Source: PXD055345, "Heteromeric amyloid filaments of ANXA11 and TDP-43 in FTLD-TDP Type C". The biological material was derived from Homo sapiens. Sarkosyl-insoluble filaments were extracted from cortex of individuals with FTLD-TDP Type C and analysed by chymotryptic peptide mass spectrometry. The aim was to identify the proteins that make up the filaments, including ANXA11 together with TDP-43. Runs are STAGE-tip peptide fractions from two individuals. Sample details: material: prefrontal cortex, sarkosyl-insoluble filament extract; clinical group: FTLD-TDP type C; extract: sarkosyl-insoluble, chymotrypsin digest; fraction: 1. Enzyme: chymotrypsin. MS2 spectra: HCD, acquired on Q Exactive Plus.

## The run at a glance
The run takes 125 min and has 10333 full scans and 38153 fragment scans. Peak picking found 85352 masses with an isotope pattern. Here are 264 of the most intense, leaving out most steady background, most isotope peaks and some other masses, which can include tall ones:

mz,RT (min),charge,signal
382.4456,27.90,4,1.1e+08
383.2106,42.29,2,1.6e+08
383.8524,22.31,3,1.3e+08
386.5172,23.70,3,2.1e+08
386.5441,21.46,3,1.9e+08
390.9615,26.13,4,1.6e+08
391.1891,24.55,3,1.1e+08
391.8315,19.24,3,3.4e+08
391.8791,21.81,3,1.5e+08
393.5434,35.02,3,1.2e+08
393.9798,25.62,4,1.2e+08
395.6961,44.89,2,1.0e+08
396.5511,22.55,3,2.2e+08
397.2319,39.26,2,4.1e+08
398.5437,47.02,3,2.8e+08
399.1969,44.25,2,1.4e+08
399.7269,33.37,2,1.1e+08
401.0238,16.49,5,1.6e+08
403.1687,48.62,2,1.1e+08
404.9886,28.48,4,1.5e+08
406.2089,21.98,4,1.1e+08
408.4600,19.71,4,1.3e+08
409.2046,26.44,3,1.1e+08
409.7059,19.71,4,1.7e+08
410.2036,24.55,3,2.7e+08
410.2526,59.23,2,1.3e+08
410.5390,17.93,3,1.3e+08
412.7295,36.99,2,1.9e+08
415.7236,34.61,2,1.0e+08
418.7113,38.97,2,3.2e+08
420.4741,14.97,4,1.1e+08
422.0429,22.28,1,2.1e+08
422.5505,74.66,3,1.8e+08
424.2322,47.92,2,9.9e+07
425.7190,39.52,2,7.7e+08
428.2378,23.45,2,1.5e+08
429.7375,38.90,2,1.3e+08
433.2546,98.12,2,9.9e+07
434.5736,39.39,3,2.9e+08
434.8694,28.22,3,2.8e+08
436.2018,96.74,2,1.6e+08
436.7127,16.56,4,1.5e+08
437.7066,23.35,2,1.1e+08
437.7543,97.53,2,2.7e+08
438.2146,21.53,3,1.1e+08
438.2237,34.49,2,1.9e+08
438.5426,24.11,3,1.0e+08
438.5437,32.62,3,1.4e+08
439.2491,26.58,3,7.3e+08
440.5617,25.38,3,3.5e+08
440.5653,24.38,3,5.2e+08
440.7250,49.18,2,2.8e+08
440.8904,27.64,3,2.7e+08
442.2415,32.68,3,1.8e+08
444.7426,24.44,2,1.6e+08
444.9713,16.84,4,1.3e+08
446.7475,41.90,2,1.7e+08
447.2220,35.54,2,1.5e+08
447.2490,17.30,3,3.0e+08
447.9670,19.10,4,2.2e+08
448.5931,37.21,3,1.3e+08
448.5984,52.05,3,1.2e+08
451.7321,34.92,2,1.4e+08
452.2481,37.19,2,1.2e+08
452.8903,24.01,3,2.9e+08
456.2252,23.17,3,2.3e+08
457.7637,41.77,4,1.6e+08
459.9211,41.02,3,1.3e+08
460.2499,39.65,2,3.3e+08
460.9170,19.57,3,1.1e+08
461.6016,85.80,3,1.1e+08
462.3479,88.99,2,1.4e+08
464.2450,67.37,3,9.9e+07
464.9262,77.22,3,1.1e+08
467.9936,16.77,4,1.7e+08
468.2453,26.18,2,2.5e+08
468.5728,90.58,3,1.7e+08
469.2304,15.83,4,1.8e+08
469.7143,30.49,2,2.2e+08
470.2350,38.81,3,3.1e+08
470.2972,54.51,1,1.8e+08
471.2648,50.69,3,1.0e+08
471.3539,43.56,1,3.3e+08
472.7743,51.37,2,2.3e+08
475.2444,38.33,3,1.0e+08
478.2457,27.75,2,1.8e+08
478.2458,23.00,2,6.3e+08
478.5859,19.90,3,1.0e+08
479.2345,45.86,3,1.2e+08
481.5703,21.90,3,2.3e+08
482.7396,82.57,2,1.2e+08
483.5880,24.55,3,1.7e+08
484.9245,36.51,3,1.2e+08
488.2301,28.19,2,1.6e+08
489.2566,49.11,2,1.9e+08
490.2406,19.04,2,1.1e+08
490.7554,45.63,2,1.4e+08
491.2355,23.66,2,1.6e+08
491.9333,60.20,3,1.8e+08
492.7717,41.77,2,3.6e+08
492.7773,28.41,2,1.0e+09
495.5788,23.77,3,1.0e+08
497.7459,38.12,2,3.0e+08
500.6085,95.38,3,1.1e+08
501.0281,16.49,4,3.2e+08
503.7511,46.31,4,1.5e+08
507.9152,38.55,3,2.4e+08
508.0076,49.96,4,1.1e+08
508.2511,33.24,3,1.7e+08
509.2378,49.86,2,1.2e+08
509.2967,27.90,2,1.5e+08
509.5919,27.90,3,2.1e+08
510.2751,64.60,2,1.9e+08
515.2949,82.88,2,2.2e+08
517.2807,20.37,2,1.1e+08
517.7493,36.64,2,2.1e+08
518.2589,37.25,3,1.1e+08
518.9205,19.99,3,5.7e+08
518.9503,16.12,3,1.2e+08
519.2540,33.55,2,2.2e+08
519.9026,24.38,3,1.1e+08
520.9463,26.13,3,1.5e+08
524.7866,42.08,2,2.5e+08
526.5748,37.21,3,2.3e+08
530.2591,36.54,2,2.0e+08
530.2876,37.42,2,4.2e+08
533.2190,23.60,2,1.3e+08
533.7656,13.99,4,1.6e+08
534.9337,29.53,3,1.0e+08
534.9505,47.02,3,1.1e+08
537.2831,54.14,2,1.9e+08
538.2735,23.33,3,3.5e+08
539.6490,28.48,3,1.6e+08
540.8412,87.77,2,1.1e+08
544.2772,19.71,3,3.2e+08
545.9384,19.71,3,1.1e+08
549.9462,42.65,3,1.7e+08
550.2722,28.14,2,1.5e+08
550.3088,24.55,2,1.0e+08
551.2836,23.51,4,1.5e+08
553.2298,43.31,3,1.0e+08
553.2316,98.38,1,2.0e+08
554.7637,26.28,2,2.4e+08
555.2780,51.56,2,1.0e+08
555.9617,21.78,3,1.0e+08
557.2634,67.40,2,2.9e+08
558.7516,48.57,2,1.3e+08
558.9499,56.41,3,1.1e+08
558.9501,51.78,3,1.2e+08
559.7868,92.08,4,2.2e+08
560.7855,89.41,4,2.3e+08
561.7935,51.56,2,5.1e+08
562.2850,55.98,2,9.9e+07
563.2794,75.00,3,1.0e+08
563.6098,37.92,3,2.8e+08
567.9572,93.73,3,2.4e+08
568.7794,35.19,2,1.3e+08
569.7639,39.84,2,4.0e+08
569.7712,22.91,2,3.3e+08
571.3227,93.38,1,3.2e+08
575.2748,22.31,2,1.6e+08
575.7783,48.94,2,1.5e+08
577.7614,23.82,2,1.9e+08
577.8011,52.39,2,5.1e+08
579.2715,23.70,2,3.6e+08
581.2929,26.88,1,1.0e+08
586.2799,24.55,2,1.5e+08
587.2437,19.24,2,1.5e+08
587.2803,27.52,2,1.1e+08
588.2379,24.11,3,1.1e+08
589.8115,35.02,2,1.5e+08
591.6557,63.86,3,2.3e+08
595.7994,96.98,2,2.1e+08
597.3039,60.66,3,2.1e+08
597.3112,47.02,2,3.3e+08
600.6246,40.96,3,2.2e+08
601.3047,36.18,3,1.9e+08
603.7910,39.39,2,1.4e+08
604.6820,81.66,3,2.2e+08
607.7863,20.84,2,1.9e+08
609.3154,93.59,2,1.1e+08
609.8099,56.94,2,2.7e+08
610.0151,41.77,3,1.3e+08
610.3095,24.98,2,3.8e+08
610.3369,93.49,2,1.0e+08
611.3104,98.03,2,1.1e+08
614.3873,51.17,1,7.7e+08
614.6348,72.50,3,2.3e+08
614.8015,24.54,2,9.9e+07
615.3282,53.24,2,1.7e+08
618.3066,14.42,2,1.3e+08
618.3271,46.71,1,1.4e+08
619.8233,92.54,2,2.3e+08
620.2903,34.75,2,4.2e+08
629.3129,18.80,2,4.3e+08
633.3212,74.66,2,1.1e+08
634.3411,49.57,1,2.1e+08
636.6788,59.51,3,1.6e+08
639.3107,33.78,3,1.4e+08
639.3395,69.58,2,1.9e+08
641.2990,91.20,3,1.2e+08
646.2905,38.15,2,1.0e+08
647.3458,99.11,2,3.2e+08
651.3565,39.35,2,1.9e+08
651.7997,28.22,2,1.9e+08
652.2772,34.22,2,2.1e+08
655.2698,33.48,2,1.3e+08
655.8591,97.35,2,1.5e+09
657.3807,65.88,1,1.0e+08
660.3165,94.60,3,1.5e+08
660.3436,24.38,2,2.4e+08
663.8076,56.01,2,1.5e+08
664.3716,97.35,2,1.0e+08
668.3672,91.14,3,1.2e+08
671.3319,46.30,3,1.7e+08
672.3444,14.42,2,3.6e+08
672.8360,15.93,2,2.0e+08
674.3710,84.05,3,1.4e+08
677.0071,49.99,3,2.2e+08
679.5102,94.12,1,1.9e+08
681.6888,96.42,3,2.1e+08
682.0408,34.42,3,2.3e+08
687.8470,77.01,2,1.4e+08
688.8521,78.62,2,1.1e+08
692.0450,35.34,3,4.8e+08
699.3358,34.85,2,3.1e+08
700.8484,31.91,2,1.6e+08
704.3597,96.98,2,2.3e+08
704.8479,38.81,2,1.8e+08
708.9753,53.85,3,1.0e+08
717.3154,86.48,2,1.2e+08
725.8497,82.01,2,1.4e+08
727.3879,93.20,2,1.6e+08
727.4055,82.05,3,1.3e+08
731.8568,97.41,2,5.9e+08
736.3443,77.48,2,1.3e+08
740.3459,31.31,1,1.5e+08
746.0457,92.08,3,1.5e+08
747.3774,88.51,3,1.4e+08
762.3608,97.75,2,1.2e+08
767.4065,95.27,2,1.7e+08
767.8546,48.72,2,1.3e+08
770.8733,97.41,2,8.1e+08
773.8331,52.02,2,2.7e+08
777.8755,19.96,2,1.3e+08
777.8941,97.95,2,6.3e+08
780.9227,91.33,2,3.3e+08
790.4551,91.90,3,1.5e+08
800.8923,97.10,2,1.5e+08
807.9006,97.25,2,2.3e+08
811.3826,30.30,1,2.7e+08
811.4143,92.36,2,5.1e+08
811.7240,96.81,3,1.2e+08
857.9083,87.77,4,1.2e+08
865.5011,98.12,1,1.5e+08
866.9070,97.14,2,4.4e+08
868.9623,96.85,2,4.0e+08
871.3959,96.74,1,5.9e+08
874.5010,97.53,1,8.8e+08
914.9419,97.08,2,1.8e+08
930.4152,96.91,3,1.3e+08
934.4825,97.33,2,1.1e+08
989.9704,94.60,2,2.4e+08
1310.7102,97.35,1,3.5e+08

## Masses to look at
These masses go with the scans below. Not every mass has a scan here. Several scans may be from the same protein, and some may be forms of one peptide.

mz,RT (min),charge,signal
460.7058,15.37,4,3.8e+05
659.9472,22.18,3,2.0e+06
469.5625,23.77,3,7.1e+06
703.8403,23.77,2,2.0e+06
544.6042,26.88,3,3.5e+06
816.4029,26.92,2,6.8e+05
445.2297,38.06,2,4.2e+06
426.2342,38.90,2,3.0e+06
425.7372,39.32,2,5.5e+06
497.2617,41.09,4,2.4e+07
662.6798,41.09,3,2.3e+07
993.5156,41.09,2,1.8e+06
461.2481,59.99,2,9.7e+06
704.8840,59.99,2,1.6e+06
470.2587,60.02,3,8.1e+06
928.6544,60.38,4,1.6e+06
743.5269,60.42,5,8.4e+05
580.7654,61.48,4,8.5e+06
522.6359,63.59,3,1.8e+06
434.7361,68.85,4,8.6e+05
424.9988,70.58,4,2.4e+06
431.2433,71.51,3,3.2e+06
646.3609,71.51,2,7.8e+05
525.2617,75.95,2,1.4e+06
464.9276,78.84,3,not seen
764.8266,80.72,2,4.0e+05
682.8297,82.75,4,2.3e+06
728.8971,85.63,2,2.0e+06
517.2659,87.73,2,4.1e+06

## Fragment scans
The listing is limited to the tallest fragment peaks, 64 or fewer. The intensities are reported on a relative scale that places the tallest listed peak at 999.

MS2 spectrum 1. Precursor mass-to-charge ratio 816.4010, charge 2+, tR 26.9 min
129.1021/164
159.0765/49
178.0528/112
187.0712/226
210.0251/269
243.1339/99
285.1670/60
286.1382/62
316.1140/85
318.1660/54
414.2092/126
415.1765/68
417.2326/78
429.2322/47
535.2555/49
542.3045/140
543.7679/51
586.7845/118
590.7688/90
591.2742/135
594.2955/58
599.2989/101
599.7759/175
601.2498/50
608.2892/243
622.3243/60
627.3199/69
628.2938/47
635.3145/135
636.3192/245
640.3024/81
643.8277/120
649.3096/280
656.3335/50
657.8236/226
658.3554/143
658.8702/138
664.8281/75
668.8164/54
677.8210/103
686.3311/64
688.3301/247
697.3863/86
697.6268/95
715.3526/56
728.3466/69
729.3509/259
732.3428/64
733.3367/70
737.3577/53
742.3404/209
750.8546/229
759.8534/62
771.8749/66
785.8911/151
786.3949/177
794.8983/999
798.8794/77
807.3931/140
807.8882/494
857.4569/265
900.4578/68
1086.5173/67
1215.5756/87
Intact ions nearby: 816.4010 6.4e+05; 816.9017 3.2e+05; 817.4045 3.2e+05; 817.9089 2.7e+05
Annotated peaks:
mz,ion
318.1660,y3
417.2326,y4
732.3428,y7
285.1670,b2
414.2092,b3
542.3045,b4
900.4578,b8
543.7679,b10(2+)
1215.5756,b11
608.2892,b11(2+)
657.8236,b12(2+)
686.3311,b13(2+)
750.8546,b14(2+)
243.1339,y2-18
729.3509,y14-18(2+)
535.2555,b10-17(2+)
599.7759,b11-17(2+)
649.3096,b12-17(2+)
677.8210,b13-17(2+)
742.3404,b14-17(2+)
807.3931,precursor-18(2+)
807.8882,precursor-17(2+)
286.1382,EVG internal
316.1140,GEE internal
Possible sequences:
1) RQEKGGSR[Deamidated]GEEVGEL - 90%
From: 2',3'-cyclic-nucleotide 3'-phosphodiesterase (CNP, P09543)

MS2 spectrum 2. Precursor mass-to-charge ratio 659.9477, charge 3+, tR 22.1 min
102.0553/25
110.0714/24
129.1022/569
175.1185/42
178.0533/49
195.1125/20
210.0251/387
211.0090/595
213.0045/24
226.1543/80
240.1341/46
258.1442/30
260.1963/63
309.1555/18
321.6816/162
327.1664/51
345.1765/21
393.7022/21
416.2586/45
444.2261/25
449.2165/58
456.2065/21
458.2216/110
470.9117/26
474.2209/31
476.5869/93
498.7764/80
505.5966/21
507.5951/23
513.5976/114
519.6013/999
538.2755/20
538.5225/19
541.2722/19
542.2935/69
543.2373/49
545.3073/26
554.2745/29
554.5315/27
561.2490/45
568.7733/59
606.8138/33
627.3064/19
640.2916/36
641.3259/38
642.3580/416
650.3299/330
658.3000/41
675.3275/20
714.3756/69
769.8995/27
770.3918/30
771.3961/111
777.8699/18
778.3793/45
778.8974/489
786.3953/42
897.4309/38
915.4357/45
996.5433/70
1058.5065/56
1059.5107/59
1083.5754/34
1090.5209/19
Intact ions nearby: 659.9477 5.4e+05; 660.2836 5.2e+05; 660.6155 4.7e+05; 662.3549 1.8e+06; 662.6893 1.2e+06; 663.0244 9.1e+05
Annotated peaks:
mz,ion
543.2373,y9(2+)
640.2916,b10-18(2+)
102.0553,E immonium
Possible sequences:
1) DMRKC[Carbamidomethyl]SDKEFRC[Carbamidomethyl]SDGS - 35%

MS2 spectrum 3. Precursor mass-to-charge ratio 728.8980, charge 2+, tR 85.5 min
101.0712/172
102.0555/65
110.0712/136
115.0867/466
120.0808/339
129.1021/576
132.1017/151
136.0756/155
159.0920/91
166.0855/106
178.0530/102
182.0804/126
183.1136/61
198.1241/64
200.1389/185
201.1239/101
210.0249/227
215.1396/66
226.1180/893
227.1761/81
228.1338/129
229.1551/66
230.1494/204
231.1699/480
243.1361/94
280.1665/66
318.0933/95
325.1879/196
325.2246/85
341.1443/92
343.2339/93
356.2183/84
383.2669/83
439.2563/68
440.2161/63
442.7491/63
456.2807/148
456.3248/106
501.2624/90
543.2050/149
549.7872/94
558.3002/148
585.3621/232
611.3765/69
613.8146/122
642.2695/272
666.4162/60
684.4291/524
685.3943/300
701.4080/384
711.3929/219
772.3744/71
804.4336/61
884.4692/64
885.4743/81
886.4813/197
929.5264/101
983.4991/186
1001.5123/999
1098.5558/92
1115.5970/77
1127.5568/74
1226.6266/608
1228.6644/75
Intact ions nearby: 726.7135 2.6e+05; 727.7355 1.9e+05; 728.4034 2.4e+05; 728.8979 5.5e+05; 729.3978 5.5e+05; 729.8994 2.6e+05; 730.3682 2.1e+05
Annotated peaks:
mz,ion
132.1017,y1
231.1699,y2
456.2807,y4
230.1494,b2
343.2339,b3
585.3621,b5
684.4291,b6
886.4813,b8
1001.5123,b9
501.2624,b9(2+)
1098.5558,b10
549.7872,b10(2+)
1226.6266,b11
613.8146,b11(2+)
439.2563,y4-17
325.2246,b3-18
666.4162,b6-18
983.4991,b9-18
318.0933,SDD internal
325.1879,PQV internal
341.1443,DPQ internal
356.2183,LLE internal
440.2161,DPQV internal
101.0712,Q immonium
102.0555,E immonium
Possible sequences:
1) TKLLEVSDDPQVL - 99%
From: V-type proton ATPase subunit H (ATP6V1H, Q9UI12)

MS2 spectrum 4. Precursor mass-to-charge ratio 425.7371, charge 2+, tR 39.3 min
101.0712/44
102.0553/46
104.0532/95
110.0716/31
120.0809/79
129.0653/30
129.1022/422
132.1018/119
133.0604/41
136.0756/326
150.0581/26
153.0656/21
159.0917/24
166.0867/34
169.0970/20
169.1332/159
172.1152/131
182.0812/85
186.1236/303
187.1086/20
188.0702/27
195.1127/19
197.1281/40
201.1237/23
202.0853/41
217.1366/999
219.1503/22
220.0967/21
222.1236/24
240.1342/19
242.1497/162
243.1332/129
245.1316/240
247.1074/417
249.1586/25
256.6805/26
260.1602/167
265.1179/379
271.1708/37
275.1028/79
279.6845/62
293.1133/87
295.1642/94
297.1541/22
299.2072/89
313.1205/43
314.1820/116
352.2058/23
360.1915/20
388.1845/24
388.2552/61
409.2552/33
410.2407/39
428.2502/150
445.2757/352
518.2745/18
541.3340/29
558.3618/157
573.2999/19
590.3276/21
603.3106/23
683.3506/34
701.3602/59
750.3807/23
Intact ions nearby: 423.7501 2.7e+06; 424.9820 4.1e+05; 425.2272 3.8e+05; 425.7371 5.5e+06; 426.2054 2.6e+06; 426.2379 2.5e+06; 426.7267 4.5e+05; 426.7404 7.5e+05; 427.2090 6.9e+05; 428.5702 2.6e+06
Annotated peaks:
mz,ion
132.1018,y1
260.1602,y2
388.2552,y3
445.2757,y4
558.3618,y5
279.6845,y5(2+)
293.1133,b2
360.1915,b6(2+)
242.1497,y2-18
243.1332,y2-17
428.2502,y4-17
541.3340,y5-17
271.1708,y5-17(2+)
275.1028,b2-18
388.1845,b3-18
573.2999,b5-18
701.3602,b6-18
102.0553,a1
265.1179,a2
299.2072,LGK internal
314.1820,GKQ internal
101.0712,Q immonium
136.0756,Y immonium
Possible sequences:
1) EYLGKQL - 95%
From: V-type proton ATPase subunit H (ATP6V1H, Q9UI12)

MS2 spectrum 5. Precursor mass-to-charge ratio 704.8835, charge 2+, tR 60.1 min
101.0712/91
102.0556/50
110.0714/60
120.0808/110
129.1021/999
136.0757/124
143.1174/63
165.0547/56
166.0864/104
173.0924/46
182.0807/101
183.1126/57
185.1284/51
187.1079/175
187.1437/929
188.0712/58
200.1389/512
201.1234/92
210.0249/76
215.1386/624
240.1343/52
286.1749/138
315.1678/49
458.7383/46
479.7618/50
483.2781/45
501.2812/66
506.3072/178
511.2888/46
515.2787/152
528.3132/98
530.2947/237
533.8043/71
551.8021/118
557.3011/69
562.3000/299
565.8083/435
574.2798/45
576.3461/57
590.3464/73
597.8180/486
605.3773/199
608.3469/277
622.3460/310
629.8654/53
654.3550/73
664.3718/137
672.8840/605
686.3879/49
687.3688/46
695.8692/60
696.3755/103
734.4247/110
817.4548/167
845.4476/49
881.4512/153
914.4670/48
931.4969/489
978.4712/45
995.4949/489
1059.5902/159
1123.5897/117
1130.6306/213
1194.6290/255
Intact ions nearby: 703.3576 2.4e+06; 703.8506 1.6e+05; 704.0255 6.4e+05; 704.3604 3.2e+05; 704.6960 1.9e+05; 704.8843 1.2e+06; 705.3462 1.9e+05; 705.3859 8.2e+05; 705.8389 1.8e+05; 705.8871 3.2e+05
Annotated peaks:
mz,ion
166.0864,y1
506.3072,y4
605.3773,y5
734.4247,y6
881.4512,y7
995.4949,y8
1123.5897,y9
562.3000,y9(2+)
1194.6290,y10
597.8180,y10(2+)
654.3550,y11(2+)
215.1386,b2
286.1749,b3
528.3132,b5
565.8083,b10(2+)
622.3460,b11(2+)
817.4548,y7-64
931.4969,y8-64
978.4712,y8-17
1059.5902,y9-64
1130.6306,y10-64
511.2888,b5-17
187.1437,a2
672.8840,precursor-64(2+)
696.3755,precursor-17(2+)
185.1284,LA internal
200.1389,AK internal
102.0556,E immonium
120.0808,F immonium
Possible sequences:
1) TLAKNM[Oxidation]EVRAIF - 99%
From: 2',3'-cyclic-nucleotide 3'-phosphodiesterase (CNP, P09543)

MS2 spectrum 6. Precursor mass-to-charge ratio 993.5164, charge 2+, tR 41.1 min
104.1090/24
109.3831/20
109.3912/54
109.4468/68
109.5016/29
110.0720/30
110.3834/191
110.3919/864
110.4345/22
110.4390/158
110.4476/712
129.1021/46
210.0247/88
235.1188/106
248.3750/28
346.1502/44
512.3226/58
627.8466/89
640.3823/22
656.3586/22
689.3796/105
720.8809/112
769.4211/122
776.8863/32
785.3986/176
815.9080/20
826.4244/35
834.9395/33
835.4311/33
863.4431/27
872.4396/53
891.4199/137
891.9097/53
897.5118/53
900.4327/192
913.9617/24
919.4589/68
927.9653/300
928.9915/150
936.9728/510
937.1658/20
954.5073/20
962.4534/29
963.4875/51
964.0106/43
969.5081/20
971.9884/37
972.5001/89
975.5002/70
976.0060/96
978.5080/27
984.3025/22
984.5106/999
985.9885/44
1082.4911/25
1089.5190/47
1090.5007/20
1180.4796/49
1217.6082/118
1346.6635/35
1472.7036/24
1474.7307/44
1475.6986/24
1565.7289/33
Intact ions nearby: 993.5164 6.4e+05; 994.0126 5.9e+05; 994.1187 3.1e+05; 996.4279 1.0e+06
Against scan 1, the neutral mass is about 354.23 Da heavier. Shifted by that mass, divided by the ion's charge: that scan's b10(2+) to 720.8809 (b13(2+) here), b11(2+) to 785.3986 (b14(2+) here), b12(2+) to 834.9395 (b15(2+) here), b13(2+) to 863.4431 (b16(2+) here), b14(2+) to 927.9653 (b17(2+) here).
Annotated peaks:
mz,ion
1089.5190,y11
1217.6082,y12
1346.6635,y13
1474.7307,y14
815.9080,y15(2+)
872.4396,y16(2+)
928.9915,y17(2+)
512.3226,b4
640.3823,b5
769.4211,b6
897.5118,b7
627.8466,b11(2+)
656.3586,b12(2+)
720.8809,b13(2+)
785.3986,b14(2+)
834.9395,b15(2+)
863.4431,b16(2+)
927.9653,b17(2+)
776.8863,b14-17(2+)
826.4244,b15-17(2+)
919.4589,b17-17(2+)
984.5106,precursor-18(2+)
Possible sequences:
1) EILRQEKGGSRGEEVGEL - 99%
From: 2',3'-cyclic-nucleotide 3'-phosphodiesterase (CNP, P09543)

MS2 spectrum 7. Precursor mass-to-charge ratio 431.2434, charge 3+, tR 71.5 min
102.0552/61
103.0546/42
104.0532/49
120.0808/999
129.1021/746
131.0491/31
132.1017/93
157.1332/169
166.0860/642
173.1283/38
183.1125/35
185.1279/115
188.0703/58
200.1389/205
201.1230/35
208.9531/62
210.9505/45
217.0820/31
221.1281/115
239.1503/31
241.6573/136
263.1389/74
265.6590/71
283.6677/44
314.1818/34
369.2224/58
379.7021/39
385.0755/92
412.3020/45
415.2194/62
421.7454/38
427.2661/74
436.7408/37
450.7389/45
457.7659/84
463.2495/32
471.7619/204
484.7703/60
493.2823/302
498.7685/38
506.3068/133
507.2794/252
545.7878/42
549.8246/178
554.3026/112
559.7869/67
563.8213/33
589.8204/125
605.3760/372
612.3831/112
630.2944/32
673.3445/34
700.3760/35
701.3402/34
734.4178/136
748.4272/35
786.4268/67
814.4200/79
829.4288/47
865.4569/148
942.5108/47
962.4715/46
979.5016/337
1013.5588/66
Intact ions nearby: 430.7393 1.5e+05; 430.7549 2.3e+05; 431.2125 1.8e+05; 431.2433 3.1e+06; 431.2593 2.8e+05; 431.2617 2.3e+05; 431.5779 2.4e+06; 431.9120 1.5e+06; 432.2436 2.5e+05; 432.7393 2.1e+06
Against scan 5, this peptide measures about 117.04 Da lighter. Shared peaks include scan 5's y1, y4, y5 and y6. Moved by the same mass, divided by the ion's charge: that scan's b10(2+) to 507.2794 (b9(2+) here), b11(2+) to 563.8213 (b10(2+) here).
Annotated peaks:
mz,ion
166.0860,y1
506.3068,y4
605.3760,y5
734.4178,y6
865.4569,y7
979.5016,y8
554.3026,y9(2+)
589.8204,y10(2+)
185.1279,b2
427.2661,b4
942.5108,b8
471.7619,b8(2+)
1013.5588,b9
507.2794,b9(2+)
563.8213,b10(2+)
962.4715,y8-17
545.7878,y9-17(2+)
463.2495,b8-17(2+)
498.7685,b9-17(2+)
157.1332,a2
200.1389,AK internal
314.1818,AKN internal
102.0552,E immonium
104.0532,M immonium
120.0808,F immonium
Possible sequences:
1) LAKNMEVRAIF - 99%
From: 2',3'-cyclic-nucleotide 3'-phosphodiesterase (CNP, P09543)

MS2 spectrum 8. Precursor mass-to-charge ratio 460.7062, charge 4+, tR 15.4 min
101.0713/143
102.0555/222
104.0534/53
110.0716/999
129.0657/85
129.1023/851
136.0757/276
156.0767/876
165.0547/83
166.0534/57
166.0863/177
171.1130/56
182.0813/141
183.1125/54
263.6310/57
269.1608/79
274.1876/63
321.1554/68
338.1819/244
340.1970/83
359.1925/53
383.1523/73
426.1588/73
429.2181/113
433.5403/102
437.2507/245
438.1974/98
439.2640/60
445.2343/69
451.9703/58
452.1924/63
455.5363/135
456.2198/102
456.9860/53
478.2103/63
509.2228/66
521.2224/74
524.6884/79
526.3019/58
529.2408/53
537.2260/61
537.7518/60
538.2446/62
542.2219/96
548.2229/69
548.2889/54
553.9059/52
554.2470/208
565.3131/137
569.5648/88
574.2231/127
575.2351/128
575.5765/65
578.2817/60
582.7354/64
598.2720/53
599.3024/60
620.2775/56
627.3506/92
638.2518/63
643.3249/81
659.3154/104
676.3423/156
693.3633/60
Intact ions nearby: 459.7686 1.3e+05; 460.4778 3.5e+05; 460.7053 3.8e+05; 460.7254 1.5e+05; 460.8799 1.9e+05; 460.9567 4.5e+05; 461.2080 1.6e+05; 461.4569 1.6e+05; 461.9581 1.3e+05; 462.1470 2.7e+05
Annotated peaks:
mz,ion
182.0813,y1
338.1819,y2
437.2507,y3
565.3131,y4
693.3633,y5
537.7518,y8(2+)
452.1924,b7(2+)
574.2231,b9(2+)
383.1523,b9(3+)
638.2518,b10(2+)
321.1554,y2-17
548.2889,y4-17
676.3423,y5-17
529.2408,y8-17(2+)
101.0713,Q immonium
102.0555,E immonium
104.0534,M immonium
110.0716,H immonium
136.0757,Y immonium
Possible sequences:
1) VMNHM[Oxidation]HHEDQQVRY - 55%
2) VM[Oxidation]NHMHHEDQQVRY - 40%
From: V-type proton ATPase subunit H (ATP6V1H, Q9UI12)

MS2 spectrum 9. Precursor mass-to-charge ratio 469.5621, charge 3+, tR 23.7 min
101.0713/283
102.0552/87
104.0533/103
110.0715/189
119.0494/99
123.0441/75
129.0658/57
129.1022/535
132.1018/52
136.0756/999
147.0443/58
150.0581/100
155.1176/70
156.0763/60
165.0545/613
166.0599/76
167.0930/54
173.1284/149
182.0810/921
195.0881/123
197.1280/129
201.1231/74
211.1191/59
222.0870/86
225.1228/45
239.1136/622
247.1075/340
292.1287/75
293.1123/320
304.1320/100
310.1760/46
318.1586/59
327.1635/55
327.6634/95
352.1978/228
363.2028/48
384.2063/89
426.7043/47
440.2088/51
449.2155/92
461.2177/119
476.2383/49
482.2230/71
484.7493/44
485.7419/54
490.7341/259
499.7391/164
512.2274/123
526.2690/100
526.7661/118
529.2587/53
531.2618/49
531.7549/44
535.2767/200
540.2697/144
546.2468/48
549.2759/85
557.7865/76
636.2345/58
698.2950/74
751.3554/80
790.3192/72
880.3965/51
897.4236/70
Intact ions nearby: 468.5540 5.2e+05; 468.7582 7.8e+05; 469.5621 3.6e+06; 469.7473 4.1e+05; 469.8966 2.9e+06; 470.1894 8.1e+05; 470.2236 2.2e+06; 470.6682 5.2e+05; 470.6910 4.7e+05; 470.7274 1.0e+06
Annotated peaks:
mz,ion
182.0810,y1
239.1136,b2
352.1978,b3
512.2274,b4
897.4236,b7
449.2155,b7(2+)
499.7391,b8(2+)
549.2759,b9(2+)
292.1287,y2-18
293.1123,y2-17
751.3554,b6-18
880.3965,b7-17
440.2088,b7-18(2+)
490.7341,b8-18(2+)
540.2697,b9-18(2+)
211.1191,a2
173.1284,TV-28 internal
201.1231,TV internal
531.2618,IC[Carbamidomethyl]KE internal
101.0713,Q immonium
102.0552,E immonium
110.0715,H immonium
136.0756,Y immonium
Possible sequences:
1) THIC[Carbamidomethyl]KEQTVQY - 99%
From: V-type proton ATPase subunit H (ATP6V1H, Q9UI12)

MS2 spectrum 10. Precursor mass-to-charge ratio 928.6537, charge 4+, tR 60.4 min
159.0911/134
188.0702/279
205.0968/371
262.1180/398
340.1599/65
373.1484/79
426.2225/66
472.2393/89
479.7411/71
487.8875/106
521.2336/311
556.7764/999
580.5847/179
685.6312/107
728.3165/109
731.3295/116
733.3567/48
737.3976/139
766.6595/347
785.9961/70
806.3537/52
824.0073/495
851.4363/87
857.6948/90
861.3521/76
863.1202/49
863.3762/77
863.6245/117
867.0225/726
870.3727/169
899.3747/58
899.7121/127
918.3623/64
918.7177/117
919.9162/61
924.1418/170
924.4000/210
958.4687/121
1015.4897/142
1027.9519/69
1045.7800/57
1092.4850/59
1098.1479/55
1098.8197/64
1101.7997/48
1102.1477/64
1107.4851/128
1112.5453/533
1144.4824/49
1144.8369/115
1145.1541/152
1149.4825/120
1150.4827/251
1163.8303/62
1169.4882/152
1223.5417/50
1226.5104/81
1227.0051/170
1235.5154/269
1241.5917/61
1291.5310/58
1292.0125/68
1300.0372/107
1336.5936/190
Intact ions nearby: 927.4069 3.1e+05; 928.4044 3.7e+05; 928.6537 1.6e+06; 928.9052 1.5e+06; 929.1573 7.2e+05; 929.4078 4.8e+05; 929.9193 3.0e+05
Annotated peaks:
mz,ion
205.0968,y1
262.1180,y2
733.3567,y6
958.4687,y8
479.7411,y8(2+)
1015.4897,y9
1112.5453,y10
556.7764,y10(2+)
1241.5917,y11
731.3295,b13(2+)
487.8875,b13(3+)
870.3727,b15(2+)
580.5847,b15(3+)
1027.9519,b18(2+)
685.6312,b18(3+)
728.3165,b19(3+)
1149.4825,b20(2+)
766.6595,b20(3+)
1235.5154,b22(2+)
824.0073,b22(3+)
1300.0372,b23(2+)
867.0225,b23(3+)
899.3747,b24(3+)
1107.4851,b30(3+)
373.1484,y3-18
1226.5104,b22-18(2+)
1227.0051,b22-17(2+)
1291.5310,b23-17(2+)
924.1418,precursor-17(4+)
159.0911,W immonium
899.7121,b24(3+)+i
924.4000,precursor-17(4+)+i
Possible sequences:
1) GSEEGSRARMREDYDSVEQDGDEPGPQRSVEGW at M+1 - 90%
From: RNA-binding protein 8A (RBM8A, Q9Y5S9)

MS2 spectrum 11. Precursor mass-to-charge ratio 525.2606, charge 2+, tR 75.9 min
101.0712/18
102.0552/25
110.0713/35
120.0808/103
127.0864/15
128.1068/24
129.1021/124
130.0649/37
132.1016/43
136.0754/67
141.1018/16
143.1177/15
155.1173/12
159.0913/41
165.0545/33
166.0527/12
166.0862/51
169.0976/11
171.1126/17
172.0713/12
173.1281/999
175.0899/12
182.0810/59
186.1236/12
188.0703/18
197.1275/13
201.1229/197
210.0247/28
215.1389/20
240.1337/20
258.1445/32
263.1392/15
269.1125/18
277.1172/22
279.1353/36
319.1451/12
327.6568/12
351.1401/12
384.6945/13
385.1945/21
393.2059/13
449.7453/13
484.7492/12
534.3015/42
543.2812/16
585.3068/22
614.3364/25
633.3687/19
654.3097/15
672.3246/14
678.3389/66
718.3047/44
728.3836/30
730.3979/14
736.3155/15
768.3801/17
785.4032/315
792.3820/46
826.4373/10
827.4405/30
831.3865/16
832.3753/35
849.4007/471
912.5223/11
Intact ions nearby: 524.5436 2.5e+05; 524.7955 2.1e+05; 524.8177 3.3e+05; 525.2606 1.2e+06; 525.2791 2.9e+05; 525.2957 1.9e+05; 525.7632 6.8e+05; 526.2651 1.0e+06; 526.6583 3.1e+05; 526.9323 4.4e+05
Annotated peaks:
mz,ion
132.1016,y1
279.1353,y2
678.3389,y5
792.3820,y6
849.4007,y7
201.1229,b2
258.1445,b3
585.3068,b6
215.1389,y2-64
614.3364,y5-64
728.3836,y6-64
785.4032,y7-64
832.3753,y7-17
240.1337,b3-18
173.1281,a2
143.1177,LG-28 internal
171.1126,LG internal
172.0713,GN internal
385.1945,GNGR internal
159.0913,W immonium
Possible sequences:
1) SLGNGRWM[Oxidation]L - 99%
From: 2',3'-cyclic-nucleotide 3'-phosphodiesterase (CNP, P09543)

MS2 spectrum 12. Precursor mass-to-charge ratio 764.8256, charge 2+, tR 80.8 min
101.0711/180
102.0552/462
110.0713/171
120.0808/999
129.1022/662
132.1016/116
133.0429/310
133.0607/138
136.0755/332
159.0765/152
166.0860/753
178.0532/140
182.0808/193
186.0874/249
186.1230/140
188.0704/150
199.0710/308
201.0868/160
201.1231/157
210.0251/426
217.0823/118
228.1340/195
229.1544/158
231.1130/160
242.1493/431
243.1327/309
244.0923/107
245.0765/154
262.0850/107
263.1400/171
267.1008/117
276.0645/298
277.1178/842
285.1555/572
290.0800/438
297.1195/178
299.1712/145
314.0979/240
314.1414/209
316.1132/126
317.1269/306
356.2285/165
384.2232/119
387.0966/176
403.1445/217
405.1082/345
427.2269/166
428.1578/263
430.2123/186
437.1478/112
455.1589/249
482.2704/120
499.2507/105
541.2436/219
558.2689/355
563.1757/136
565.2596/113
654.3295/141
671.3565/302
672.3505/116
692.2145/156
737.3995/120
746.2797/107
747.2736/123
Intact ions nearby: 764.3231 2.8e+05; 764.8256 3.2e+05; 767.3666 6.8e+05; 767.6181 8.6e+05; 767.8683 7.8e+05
Annotated peaks:
mz,ion
166.0860,y1
455.1589,y3
242.1493,b2
299.1712,b3
427.2269,b4
558.2689,b5
671.3565,b6
277.1178,y2-18
437.1478,y3-18
541.2436,b5-17
654.3295,b6-17
316.1132,AED internal
317.1269,GQM internal
387.0966,EDC[Carbamidomethyl]-18 internal
403.1445,SAED internal
405.1082,EDC[Carbamidomethyl] internal
430.2123,GQMI internal
101.0711,Q immonium
102.0552,E immonium
120.0808,F immonium
133.0429,C(cam) immonium
Possible sequences:
1) LQGQMISAEDC[Carbamidomethyl]EF at M+1 - 99%
From: V-type proton ATPase subunit H (ATP6V1H, Q9UI12)

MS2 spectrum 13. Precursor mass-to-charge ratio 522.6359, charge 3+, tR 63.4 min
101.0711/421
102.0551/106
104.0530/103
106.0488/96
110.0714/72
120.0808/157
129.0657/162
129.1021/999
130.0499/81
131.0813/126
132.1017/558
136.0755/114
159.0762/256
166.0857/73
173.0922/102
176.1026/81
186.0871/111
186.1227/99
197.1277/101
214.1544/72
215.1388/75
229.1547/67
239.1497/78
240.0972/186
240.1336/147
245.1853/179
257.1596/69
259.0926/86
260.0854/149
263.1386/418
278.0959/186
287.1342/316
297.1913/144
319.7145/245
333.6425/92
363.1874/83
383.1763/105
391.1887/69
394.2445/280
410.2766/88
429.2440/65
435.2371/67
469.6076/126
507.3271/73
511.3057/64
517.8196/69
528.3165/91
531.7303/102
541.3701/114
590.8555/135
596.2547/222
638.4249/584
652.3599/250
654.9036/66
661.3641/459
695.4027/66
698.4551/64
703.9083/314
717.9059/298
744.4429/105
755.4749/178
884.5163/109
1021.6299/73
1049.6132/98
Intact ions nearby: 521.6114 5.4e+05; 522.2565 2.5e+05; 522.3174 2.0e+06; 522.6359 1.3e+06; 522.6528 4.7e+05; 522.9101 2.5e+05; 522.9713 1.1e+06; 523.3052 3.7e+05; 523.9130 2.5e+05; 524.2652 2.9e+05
Annotated peaks: none
Possible sequences: no reliable match

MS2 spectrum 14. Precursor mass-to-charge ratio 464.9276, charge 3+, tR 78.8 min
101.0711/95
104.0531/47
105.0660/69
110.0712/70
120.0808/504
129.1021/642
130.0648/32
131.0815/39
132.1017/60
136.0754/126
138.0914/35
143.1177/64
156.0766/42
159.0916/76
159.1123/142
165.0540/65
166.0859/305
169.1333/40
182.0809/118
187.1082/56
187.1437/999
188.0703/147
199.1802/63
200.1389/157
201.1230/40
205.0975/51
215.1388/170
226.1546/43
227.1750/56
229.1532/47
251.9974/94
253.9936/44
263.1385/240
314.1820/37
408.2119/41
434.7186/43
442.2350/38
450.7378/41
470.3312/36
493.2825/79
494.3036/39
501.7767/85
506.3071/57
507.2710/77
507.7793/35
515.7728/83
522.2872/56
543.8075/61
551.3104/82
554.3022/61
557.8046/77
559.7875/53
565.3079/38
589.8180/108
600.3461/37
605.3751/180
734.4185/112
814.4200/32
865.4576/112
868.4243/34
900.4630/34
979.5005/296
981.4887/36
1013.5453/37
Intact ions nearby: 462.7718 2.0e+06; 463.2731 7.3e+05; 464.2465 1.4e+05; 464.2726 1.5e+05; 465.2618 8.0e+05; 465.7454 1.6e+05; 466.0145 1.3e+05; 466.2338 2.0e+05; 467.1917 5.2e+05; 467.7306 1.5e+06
Relative to scan 5, this peptide measures about 15.99 Da lighter. Recurring here: that scan's b2, y1, y4, y5 and y6. Shifted by that mass, divided by the ion's charge: that scan's b10(2+) to 557.8046, y7 to 865.4576, y8 to 979.5005, y9(2+) to 554.3022, y10(2+) to 589.8180.
Annotated peaks:
mz,ion
166.0859,y1
506.3071,y4
605.3751,y5
734.4185,y6
865.4576,y7
979.5005,y8
554.3022,y9(2+)
589.8180,y10(2+)
215.1388,b2
522.2872,b9(2+)
557.8046,b10(2+)
187.1437,a2
200.1389,AK internal
314.1820,AKN internal
104.0531,M immonium
120.0808,F immonium
Possible sequences:
1) TLAKNMEVRAIF - 99%
From: 2',3'-cyclic-nucleotide 3'-phosphodiesterase (CNP, P09543)

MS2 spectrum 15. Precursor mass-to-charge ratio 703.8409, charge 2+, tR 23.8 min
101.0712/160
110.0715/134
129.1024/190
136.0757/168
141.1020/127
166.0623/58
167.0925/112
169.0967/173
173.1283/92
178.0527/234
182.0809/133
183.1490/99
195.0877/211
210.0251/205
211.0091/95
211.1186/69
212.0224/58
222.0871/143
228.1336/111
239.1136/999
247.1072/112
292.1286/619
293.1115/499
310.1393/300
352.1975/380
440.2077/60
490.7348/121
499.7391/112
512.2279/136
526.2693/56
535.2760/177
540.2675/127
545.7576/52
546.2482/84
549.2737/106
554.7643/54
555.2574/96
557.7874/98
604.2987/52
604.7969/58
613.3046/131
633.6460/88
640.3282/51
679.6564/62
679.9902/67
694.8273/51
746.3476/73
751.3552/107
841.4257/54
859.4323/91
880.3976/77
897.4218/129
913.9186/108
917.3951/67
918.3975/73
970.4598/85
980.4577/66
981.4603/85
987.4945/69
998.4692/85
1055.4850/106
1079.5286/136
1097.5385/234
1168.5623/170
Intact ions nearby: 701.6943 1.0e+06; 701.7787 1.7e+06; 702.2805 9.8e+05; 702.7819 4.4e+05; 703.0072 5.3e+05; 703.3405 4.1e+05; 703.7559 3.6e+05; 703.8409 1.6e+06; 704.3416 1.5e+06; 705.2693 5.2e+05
The same neutral mass as scan 9, in a different charge state and at about the same time. Recurring here: that scan's b2, b3, b4, b7, b8(2+), b9(2+) and y1.
Annotated peaks:
mz,ion
182.0809,y1
310.1393,y2
1055.4850,y8
1168.5623,y9
239.1136,b2
352.1975,b3
512.2279,b4
640.3282,b5
897.4218,b7
998.4692,b8
499.7391,b8(2+)
1097.5385,b9
549.2737,b9(2+)
613.3046,b10(2+)
292.1286,y2-18
293.1115,y2-17
751.3552,b6-18
880.3976,b7-17
440.2077,b7-18(2+)
980.4577,b8-18
490.7348,b8-18(2+)
1079.5286,b9-18
540.2675,b9-18(2+)
604.2987,b10-18(2+)
211.1186,a2
694.8273,precursor-18(2+)
228.1336,VQ internal
101.0712,Q immonium
110.0715,H immonium
136.0757,Y immonium
604.7969,b10-18(2+)+i
Possible sequences:
1) THIC[Carbamidomethyl]KEQTVQY - 99%
From: V-type proton ATPase subunit H (ATP6V1H, Q9UI12)

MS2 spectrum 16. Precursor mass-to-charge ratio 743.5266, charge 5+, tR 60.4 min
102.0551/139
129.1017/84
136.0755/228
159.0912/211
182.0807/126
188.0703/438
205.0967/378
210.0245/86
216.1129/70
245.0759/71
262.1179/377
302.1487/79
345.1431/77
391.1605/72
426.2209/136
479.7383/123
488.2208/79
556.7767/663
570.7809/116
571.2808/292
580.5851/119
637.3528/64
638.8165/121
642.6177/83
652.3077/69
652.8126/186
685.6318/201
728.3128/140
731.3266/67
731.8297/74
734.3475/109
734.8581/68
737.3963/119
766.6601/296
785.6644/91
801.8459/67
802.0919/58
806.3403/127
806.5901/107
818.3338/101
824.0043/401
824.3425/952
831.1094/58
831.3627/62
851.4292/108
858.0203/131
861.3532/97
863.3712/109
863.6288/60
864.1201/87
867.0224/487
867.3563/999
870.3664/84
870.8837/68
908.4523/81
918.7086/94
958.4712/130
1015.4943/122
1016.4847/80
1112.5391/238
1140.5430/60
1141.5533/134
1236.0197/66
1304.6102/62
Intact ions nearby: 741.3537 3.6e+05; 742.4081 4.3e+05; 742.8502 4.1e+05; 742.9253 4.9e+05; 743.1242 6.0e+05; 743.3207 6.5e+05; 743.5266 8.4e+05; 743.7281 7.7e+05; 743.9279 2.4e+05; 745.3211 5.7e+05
Annotated peaks:
mz,ion
205.0967,y1
262.1179,y2
391.1605,y3
958.4712,y8
479.7383,y8(2+)
1015.4943,y9
1112.5391,y10
556.7767,y10(2+)
731.3266,b13(2+)
870.3664,b15(2+)
580.5851,b15(3+)
642.6177,b17(3+)
685.6318,b18(3+)
728.3128,b19(3+)
766.6601,b20(3+)
785.6644,b21(3+)
824.0043,b22(3+)
867.0224,b23(3+)
245.0759,ED internal
102.0551,E immonium
136.0755,Y immonium
159.0912,W immonium
731.8297,b13(2+)+i
824.3425,b22(3+)+i
867.3563,b23(3+)+i
Possible sequences:
1) GSEEGSRARMREDYDSVEQDGDEPGPQRSVEGW at M+3 - 85%
From: RNA-binding protein 8A (RBM8A, Q9Y5S9)

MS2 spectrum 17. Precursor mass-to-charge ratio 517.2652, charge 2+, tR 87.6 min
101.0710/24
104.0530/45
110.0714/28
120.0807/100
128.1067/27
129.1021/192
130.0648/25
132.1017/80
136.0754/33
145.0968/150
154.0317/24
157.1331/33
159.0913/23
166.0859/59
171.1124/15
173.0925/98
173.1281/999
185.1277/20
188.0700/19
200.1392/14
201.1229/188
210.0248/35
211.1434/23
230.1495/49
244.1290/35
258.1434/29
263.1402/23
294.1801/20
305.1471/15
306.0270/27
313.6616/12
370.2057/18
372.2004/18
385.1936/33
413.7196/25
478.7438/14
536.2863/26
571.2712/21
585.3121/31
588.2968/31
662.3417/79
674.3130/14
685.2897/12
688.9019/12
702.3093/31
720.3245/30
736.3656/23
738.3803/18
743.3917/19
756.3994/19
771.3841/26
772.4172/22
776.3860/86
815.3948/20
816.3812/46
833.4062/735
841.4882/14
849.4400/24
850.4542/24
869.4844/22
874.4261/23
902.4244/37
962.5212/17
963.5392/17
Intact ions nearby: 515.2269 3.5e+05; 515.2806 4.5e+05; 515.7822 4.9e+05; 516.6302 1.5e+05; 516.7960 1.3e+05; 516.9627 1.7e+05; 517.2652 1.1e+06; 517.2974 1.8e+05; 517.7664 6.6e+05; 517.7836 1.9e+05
Against scan 11, the neutral mass is about 15.99 Da lighter. Recurring here: that scan's b2, b3, b6 and y1. Moved by the same mass: that scan's y2 to 263.1402, y5 to 662.3417, y6 to 776.3860, y7 to 833.4062.
Annotated peaks:
mz,ion
132.1017,y1
263.1402,y2
662.3417,y5
776.3860,y6
833.4062,y7
201.1229,b2
258.1434,b3
585.3121,b6
771.3841,b7
902.4244,b8
588.2968,y4-17
816.3812,y7-17
173.1281,a2
230.1495,a3
743.3917,a7
874.4261,a8
171.1124,LG internal
385.1936,GNGR internal
104.0530,M immonium
159.0913,W immonium
Possible sequences:
1) SLGNGRWML - 99%
From: 2',3'-cyclic-nucleotide 3'-phosphodiesterase (CNP, P09543)

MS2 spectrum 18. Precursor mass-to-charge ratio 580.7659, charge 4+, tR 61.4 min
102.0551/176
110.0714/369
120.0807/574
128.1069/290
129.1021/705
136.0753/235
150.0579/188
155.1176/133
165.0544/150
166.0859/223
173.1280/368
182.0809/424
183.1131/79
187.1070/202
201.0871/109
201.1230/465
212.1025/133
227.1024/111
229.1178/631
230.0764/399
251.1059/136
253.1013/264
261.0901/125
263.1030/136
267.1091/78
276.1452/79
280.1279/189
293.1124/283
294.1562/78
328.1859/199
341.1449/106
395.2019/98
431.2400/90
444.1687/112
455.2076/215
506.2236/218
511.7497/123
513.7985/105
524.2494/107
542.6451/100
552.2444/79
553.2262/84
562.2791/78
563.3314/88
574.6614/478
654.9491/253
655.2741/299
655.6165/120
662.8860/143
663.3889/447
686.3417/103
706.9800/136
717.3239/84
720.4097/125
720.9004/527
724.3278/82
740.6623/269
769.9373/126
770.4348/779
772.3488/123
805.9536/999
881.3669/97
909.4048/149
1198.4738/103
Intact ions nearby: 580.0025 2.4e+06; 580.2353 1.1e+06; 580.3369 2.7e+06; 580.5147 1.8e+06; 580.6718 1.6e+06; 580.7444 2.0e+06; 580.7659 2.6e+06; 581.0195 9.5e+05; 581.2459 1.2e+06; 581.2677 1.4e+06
Annotated peaks:
mz,ion
182.0809,y1
772.3488,y6
909.4048,y7
455.2076,y7(2+)
511.7497,y8(2+)
654.9491,y16(3+)
706.9800,y18(3+)
740.6623,y19(3+)
201.1230,b2
293.1124,y2-18
183.1131,b2-18
173.1280,a2
294.1562,GVH internal
395.2019,TGVH internal
102.0551,E immonium
110.0714,H immonium
120.0807,F immonium
136.0753,Y immonium
Possible sequences:
1) VTGVHEEATEEDIHDKFAEY at M+1 - 90%
From: RNA-binding protein 8A (RBM8A, Q9Y5S9)

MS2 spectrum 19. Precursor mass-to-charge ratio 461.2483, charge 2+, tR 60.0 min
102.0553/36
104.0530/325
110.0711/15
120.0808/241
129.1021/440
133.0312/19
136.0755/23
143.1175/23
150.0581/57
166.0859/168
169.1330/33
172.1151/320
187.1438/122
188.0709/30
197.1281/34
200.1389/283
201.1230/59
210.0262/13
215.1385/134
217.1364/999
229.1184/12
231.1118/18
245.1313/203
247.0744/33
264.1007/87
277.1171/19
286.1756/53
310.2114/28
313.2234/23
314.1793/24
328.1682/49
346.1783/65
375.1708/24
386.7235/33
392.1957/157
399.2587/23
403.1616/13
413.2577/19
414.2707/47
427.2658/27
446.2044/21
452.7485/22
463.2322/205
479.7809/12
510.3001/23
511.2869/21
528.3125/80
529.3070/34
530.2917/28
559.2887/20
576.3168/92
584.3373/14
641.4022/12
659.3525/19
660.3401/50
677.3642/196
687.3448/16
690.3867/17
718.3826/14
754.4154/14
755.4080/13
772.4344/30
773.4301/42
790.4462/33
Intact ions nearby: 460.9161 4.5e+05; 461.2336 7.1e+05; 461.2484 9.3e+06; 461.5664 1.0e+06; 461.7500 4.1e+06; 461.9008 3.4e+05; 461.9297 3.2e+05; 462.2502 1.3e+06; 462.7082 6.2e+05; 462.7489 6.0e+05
Annotated peaks:
mz,ion
150.0581,y1
264.1007,y2
392.1957,y3
463.2322,y4
576.3168,y5
677.3642,y6
790.4462,y7
245.1313,b2
346.1783,b3
772.4344,b7
386.7235,b7(2+)
247.0744,y2-17
375.1708,y3-17
446.2044,y4-17
559.2887,y5-17
659.3525,y6-18
660.3401,y6-17
328.1682,b3-18
755.4080,b7-17
217.1364,a2
187.1438,LT-28 internal
197.1281,LT-18 internal
200.1389,AK internal
215.1385,LT internal
286.1756,TLA internal
313.2234,LAK internal
314.1793,AKN internal
399.2587,LTLA internal
414.2707,TLAK internal
427.2658,LAKN internal
104.0530,M immonium
Possible sequences:
1) MLTLAKNM - 99%
From: 2',3'-cyclic-nucleotide 3'-phosphodiesterase (CNP, P09543)

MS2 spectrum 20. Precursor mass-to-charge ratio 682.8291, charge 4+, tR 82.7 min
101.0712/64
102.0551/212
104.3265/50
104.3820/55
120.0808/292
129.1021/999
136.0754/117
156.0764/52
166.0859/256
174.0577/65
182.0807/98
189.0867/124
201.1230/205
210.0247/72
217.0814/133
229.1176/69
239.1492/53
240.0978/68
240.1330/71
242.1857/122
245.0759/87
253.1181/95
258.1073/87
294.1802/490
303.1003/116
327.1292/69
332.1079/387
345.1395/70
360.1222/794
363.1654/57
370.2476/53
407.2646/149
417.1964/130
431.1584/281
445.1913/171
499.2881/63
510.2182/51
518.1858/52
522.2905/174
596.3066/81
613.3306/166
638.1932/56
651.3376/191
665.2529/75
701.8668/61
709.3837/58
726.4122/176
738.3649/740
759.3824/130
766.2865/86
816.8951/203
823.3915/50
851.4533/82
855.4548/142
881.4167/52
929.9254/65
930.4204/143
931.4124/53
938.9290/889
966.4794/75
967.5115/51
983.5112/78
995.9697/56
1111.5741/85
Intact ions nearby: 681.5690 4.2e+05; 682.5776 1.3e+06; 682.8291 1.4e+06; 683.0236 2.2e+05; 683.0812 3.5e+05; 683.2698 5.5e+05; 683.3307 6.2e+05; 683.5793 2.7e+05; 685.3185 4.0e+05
Annotated peaks:
mz,ion
166.0859,y1
294.1802,y2
407.2646,y3
522.2905,y4
651.3376,y5
738.3649,y6
851.4533,y7
966.4794,y8
370.2476,b3
499.2881,b4
613.3306,b5
726.4122,b6
855.4548,b7
983.5112,b8
1111.5741,b9
701.8668,b11(2+)
759.3824,b12(2+)
816.8951,b13(2+)
881.4167,b14(2+)
938.9290,b15(2+)
239.1492,b2-18
240.1330,b2-17
120.0808,b2-18(2+)
596.3066,b5-17
709.3837,b6-17
929.9254,b15-18(2+)
930.4204,b15-17(2+)
189.0867,SE-28 internal
201.1230,IS internal
217.0814,SE internal
229.1176,DI internal
240.0978,EQ-18 internal
242.1857,IK internal
245.0759,DE internal
258.1073,EQ internal
332.1079,SED internal
445.1913,EDIS internal
101.0712,Q immonium
102.0551,E immonium
136.0754,Y immonium
Possible sequences:
1) KQLENLEQQKYDDEDISEDIKF at M+1 - 99%
From: V-type proton ATPase subunit H (ATP6V1H, Q9UI12)

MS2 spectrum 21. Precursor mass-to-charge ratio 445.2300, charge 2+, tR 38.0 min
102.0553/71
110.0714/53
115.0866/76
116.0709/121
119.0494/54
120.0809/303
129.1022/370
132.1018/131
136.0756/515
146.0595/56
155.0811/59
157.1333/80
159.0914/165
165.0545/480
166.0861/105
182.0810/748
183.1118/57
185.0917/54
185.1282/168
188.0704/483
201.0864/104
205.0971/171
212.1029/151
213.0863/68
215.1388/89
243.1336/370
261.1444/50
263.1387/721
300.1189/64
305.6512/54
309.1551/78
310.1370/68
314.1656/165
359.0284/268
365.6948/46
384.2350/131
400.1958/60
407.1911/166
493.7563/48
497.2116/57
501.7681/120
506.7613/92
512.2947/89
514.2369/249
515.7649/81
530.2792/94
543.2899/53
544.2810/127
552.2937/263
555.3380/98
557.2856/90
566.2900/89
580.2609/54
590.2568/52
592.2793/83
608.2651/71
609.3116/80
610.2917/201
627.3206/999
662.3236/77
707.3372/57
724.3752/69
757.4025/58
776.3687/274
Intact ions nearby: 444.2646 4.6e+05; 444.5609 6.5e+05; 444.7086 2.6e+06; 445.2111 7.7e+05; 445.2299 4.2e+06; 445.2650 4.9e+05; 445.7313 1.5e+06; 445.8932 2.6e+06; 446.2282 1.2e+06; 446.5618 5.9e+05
Annotated peaks:
mz,ion
166.0861,y1
263.1387,y2
662.3236,y5
776.3687,y6
384.2350,b3
512.2947,b4
627.3206,b5
314.1656,b5(2+)
724.3752,b6
609.3116,b5-18
610.2917,b5-17
305.6512,b5-17(2+)
400.1958,RQD internal
514.2369,NRQD internal
120.0809,F immonium
Possible sequences:
1) LNRQDPF - 99%
From: V-type proton ATPase subunit H (ATP6V1H, Q9UI12)

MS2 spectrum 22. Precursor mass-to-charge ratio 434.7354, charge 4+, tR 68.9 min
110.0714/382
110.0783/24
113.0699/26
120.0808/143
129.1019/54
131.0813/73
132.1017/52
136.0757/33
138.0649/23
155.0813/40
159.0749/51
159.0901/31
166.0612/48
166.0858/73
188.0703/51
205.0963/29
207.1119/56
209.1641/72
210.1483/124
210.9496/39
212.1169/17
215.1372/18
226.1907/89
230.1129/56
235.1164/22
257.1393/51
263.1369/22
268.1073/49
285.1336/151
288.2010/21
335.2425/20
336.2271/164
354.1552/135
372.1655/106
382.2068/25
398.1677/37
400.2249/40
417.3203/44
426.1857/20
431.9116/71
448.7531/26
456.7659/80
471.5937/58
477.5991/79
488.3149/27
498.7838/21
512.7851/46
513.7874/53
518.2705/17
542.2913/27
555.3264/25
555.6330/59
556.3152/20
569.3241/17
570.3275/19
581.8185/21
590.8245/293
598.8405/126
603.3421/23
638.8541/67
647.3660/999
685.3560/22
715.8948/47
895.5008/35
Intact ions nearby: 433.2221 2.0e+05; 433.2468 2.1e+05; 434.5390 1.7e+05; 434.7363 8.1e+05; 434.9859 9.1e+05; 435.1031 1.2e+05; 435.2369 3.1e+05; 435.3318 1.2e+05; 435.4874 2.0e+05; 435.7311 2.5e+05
Annotated peaks:
mz,ion
132.1017,y1
288.2010,y2
456.7659,y7(2+)
513.7874,y8(2+)
570.3275,y9(2+)
598.8405,y10(2+)
647.3660,y11(2+)
431.9116,y11(3+)
715.8948,y12(2+)
477.5991,y12(3+)
555.6330,y14(3+)
159.0749,b2
556.3152,y4-17
685.3560,y5-17
895.5008,y7-17
638.8541,y11-17(2+)
131.0813,a2
155.0813,PG internal
235.1164,HP internal
257.1393,FH-28 internal
285.1336,FH internal
354.1552,SFH-18 internal
372.1655,SFH internal
382.2068,PGLN internal
110.0714,H immonium
120.0808,F immonium
Possible sequences:
1) ASFHPGLNPLERERL - 99%
From: Arginine-glutamic acid dipeptide repeats protein (RERE, Q9P2R6)

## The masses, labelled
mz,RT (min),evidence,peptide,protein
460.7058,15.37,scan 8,VMNHM[Oxidation]HHEDQQVRY (site uncertain),ATP6V1H
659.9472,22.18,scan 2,DMRKC[Carbamidomethyl]SDKEFRC[Carbamidomethyl]SDGS (only a guess),-
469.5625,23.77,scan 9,THIC[Carbamidomethyl]KEQTVQY,ATP6V1H
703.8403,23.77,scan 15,THIC[Carbamidomethyl]KEQTVQY,ATP6V1H
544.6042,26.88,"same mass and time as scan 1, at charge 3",RQEKGGSR[Deamidated]GEEVGEL,CNP
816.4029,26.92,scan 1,RQEKGGSR[Deamidated]GEEVGEL,CNP
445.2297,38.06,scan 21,LNRQDPF,ATP6V1H
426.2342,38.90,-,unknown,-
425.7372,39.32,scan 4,EYLGKQL,ATP6V1H
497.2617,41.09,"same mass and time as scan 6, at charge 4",EILRQEKGGSRGEEVGEL,CNP
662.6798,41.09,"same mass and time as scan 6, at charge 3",EILRQEKGGSRGEEVGEL,CNP
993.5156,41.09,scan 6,EILRQEKGGSRGEEVGEL,CNP
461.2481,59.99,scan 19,MLTLAKNM,CNP
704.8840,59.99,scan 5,TLAKNM[Oxidation]EVRAIF,CNP
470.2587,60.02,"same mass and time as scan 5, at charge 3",TLAKNM[Oxidation]EVRAIF,CNP
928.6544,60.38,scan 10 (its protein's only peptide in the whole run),GSEEGSRARMREDYDSVEQDGDEPGPQRSVEGW at M+1,RBM8A (rests on one peptide)
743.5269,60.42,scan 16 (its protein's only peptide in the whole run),GSEEGSRARMREDYDSVEQDGDEPGPQRSVEGW at M+3,RBM8A (rests on one peptide)
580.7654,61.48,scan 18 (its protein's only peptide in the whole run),VTGVHEEATEEDIHDKFAEY at M+1,RBM8A (rests on one peptide)
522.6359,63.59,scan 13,unknown,-
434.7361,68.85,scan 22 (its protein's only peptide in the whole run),ASFHPGLNPLERERL,RERE (rests on one peptide)
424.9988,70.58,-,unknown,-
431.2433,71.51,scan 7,LAKNMEVRAIF,CNP
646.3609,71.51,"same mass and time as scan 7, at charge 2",LAKNMEVRAIF,CNP
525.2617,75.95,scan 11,SLGNGRWM[Oxidation]L,CNP
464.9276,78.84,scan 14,TLAKNMEVRAIF,CNP
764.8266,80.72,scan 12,LQGQMISAEDC[Carbamidomethyl]EF at M+1,ATP6V1H
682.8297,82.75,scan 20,KQLENLEQQKYDDEDISEDIKF at M+1,ATP6V1H
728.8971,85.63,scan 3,TKLLEVSDDPQVL,ATP6V1H
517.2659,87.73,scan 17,SLGNGRWML,CNP

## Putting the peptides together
- Scans 1, 5, 6, 7, 11, 14, 17 and 19: 6 peptides of 2',3'-cyclic-nucleotide 3'-phosphodiesterase (CNP, P09543). These scans cover residues 350-367 and 374-394 of its 421 residues.
- Scans 3, 4, 8, 9, 12, 15, 20 and 21: 7 peptides of V-type proton ATPase subunit H (ATP6V1H, Q9UI12). These scans cover residues 37-49, 82-92, 130-136, 316-337, 395-407, 437-450 and 465-471 of its 483 residues.
- Scans 10, 16 and 18: 2 peptides of RNA-binding protein 8A (RBM8A, Q9Y5S9). These scans cover residues 41-73 and 77-96 of its 174 residues.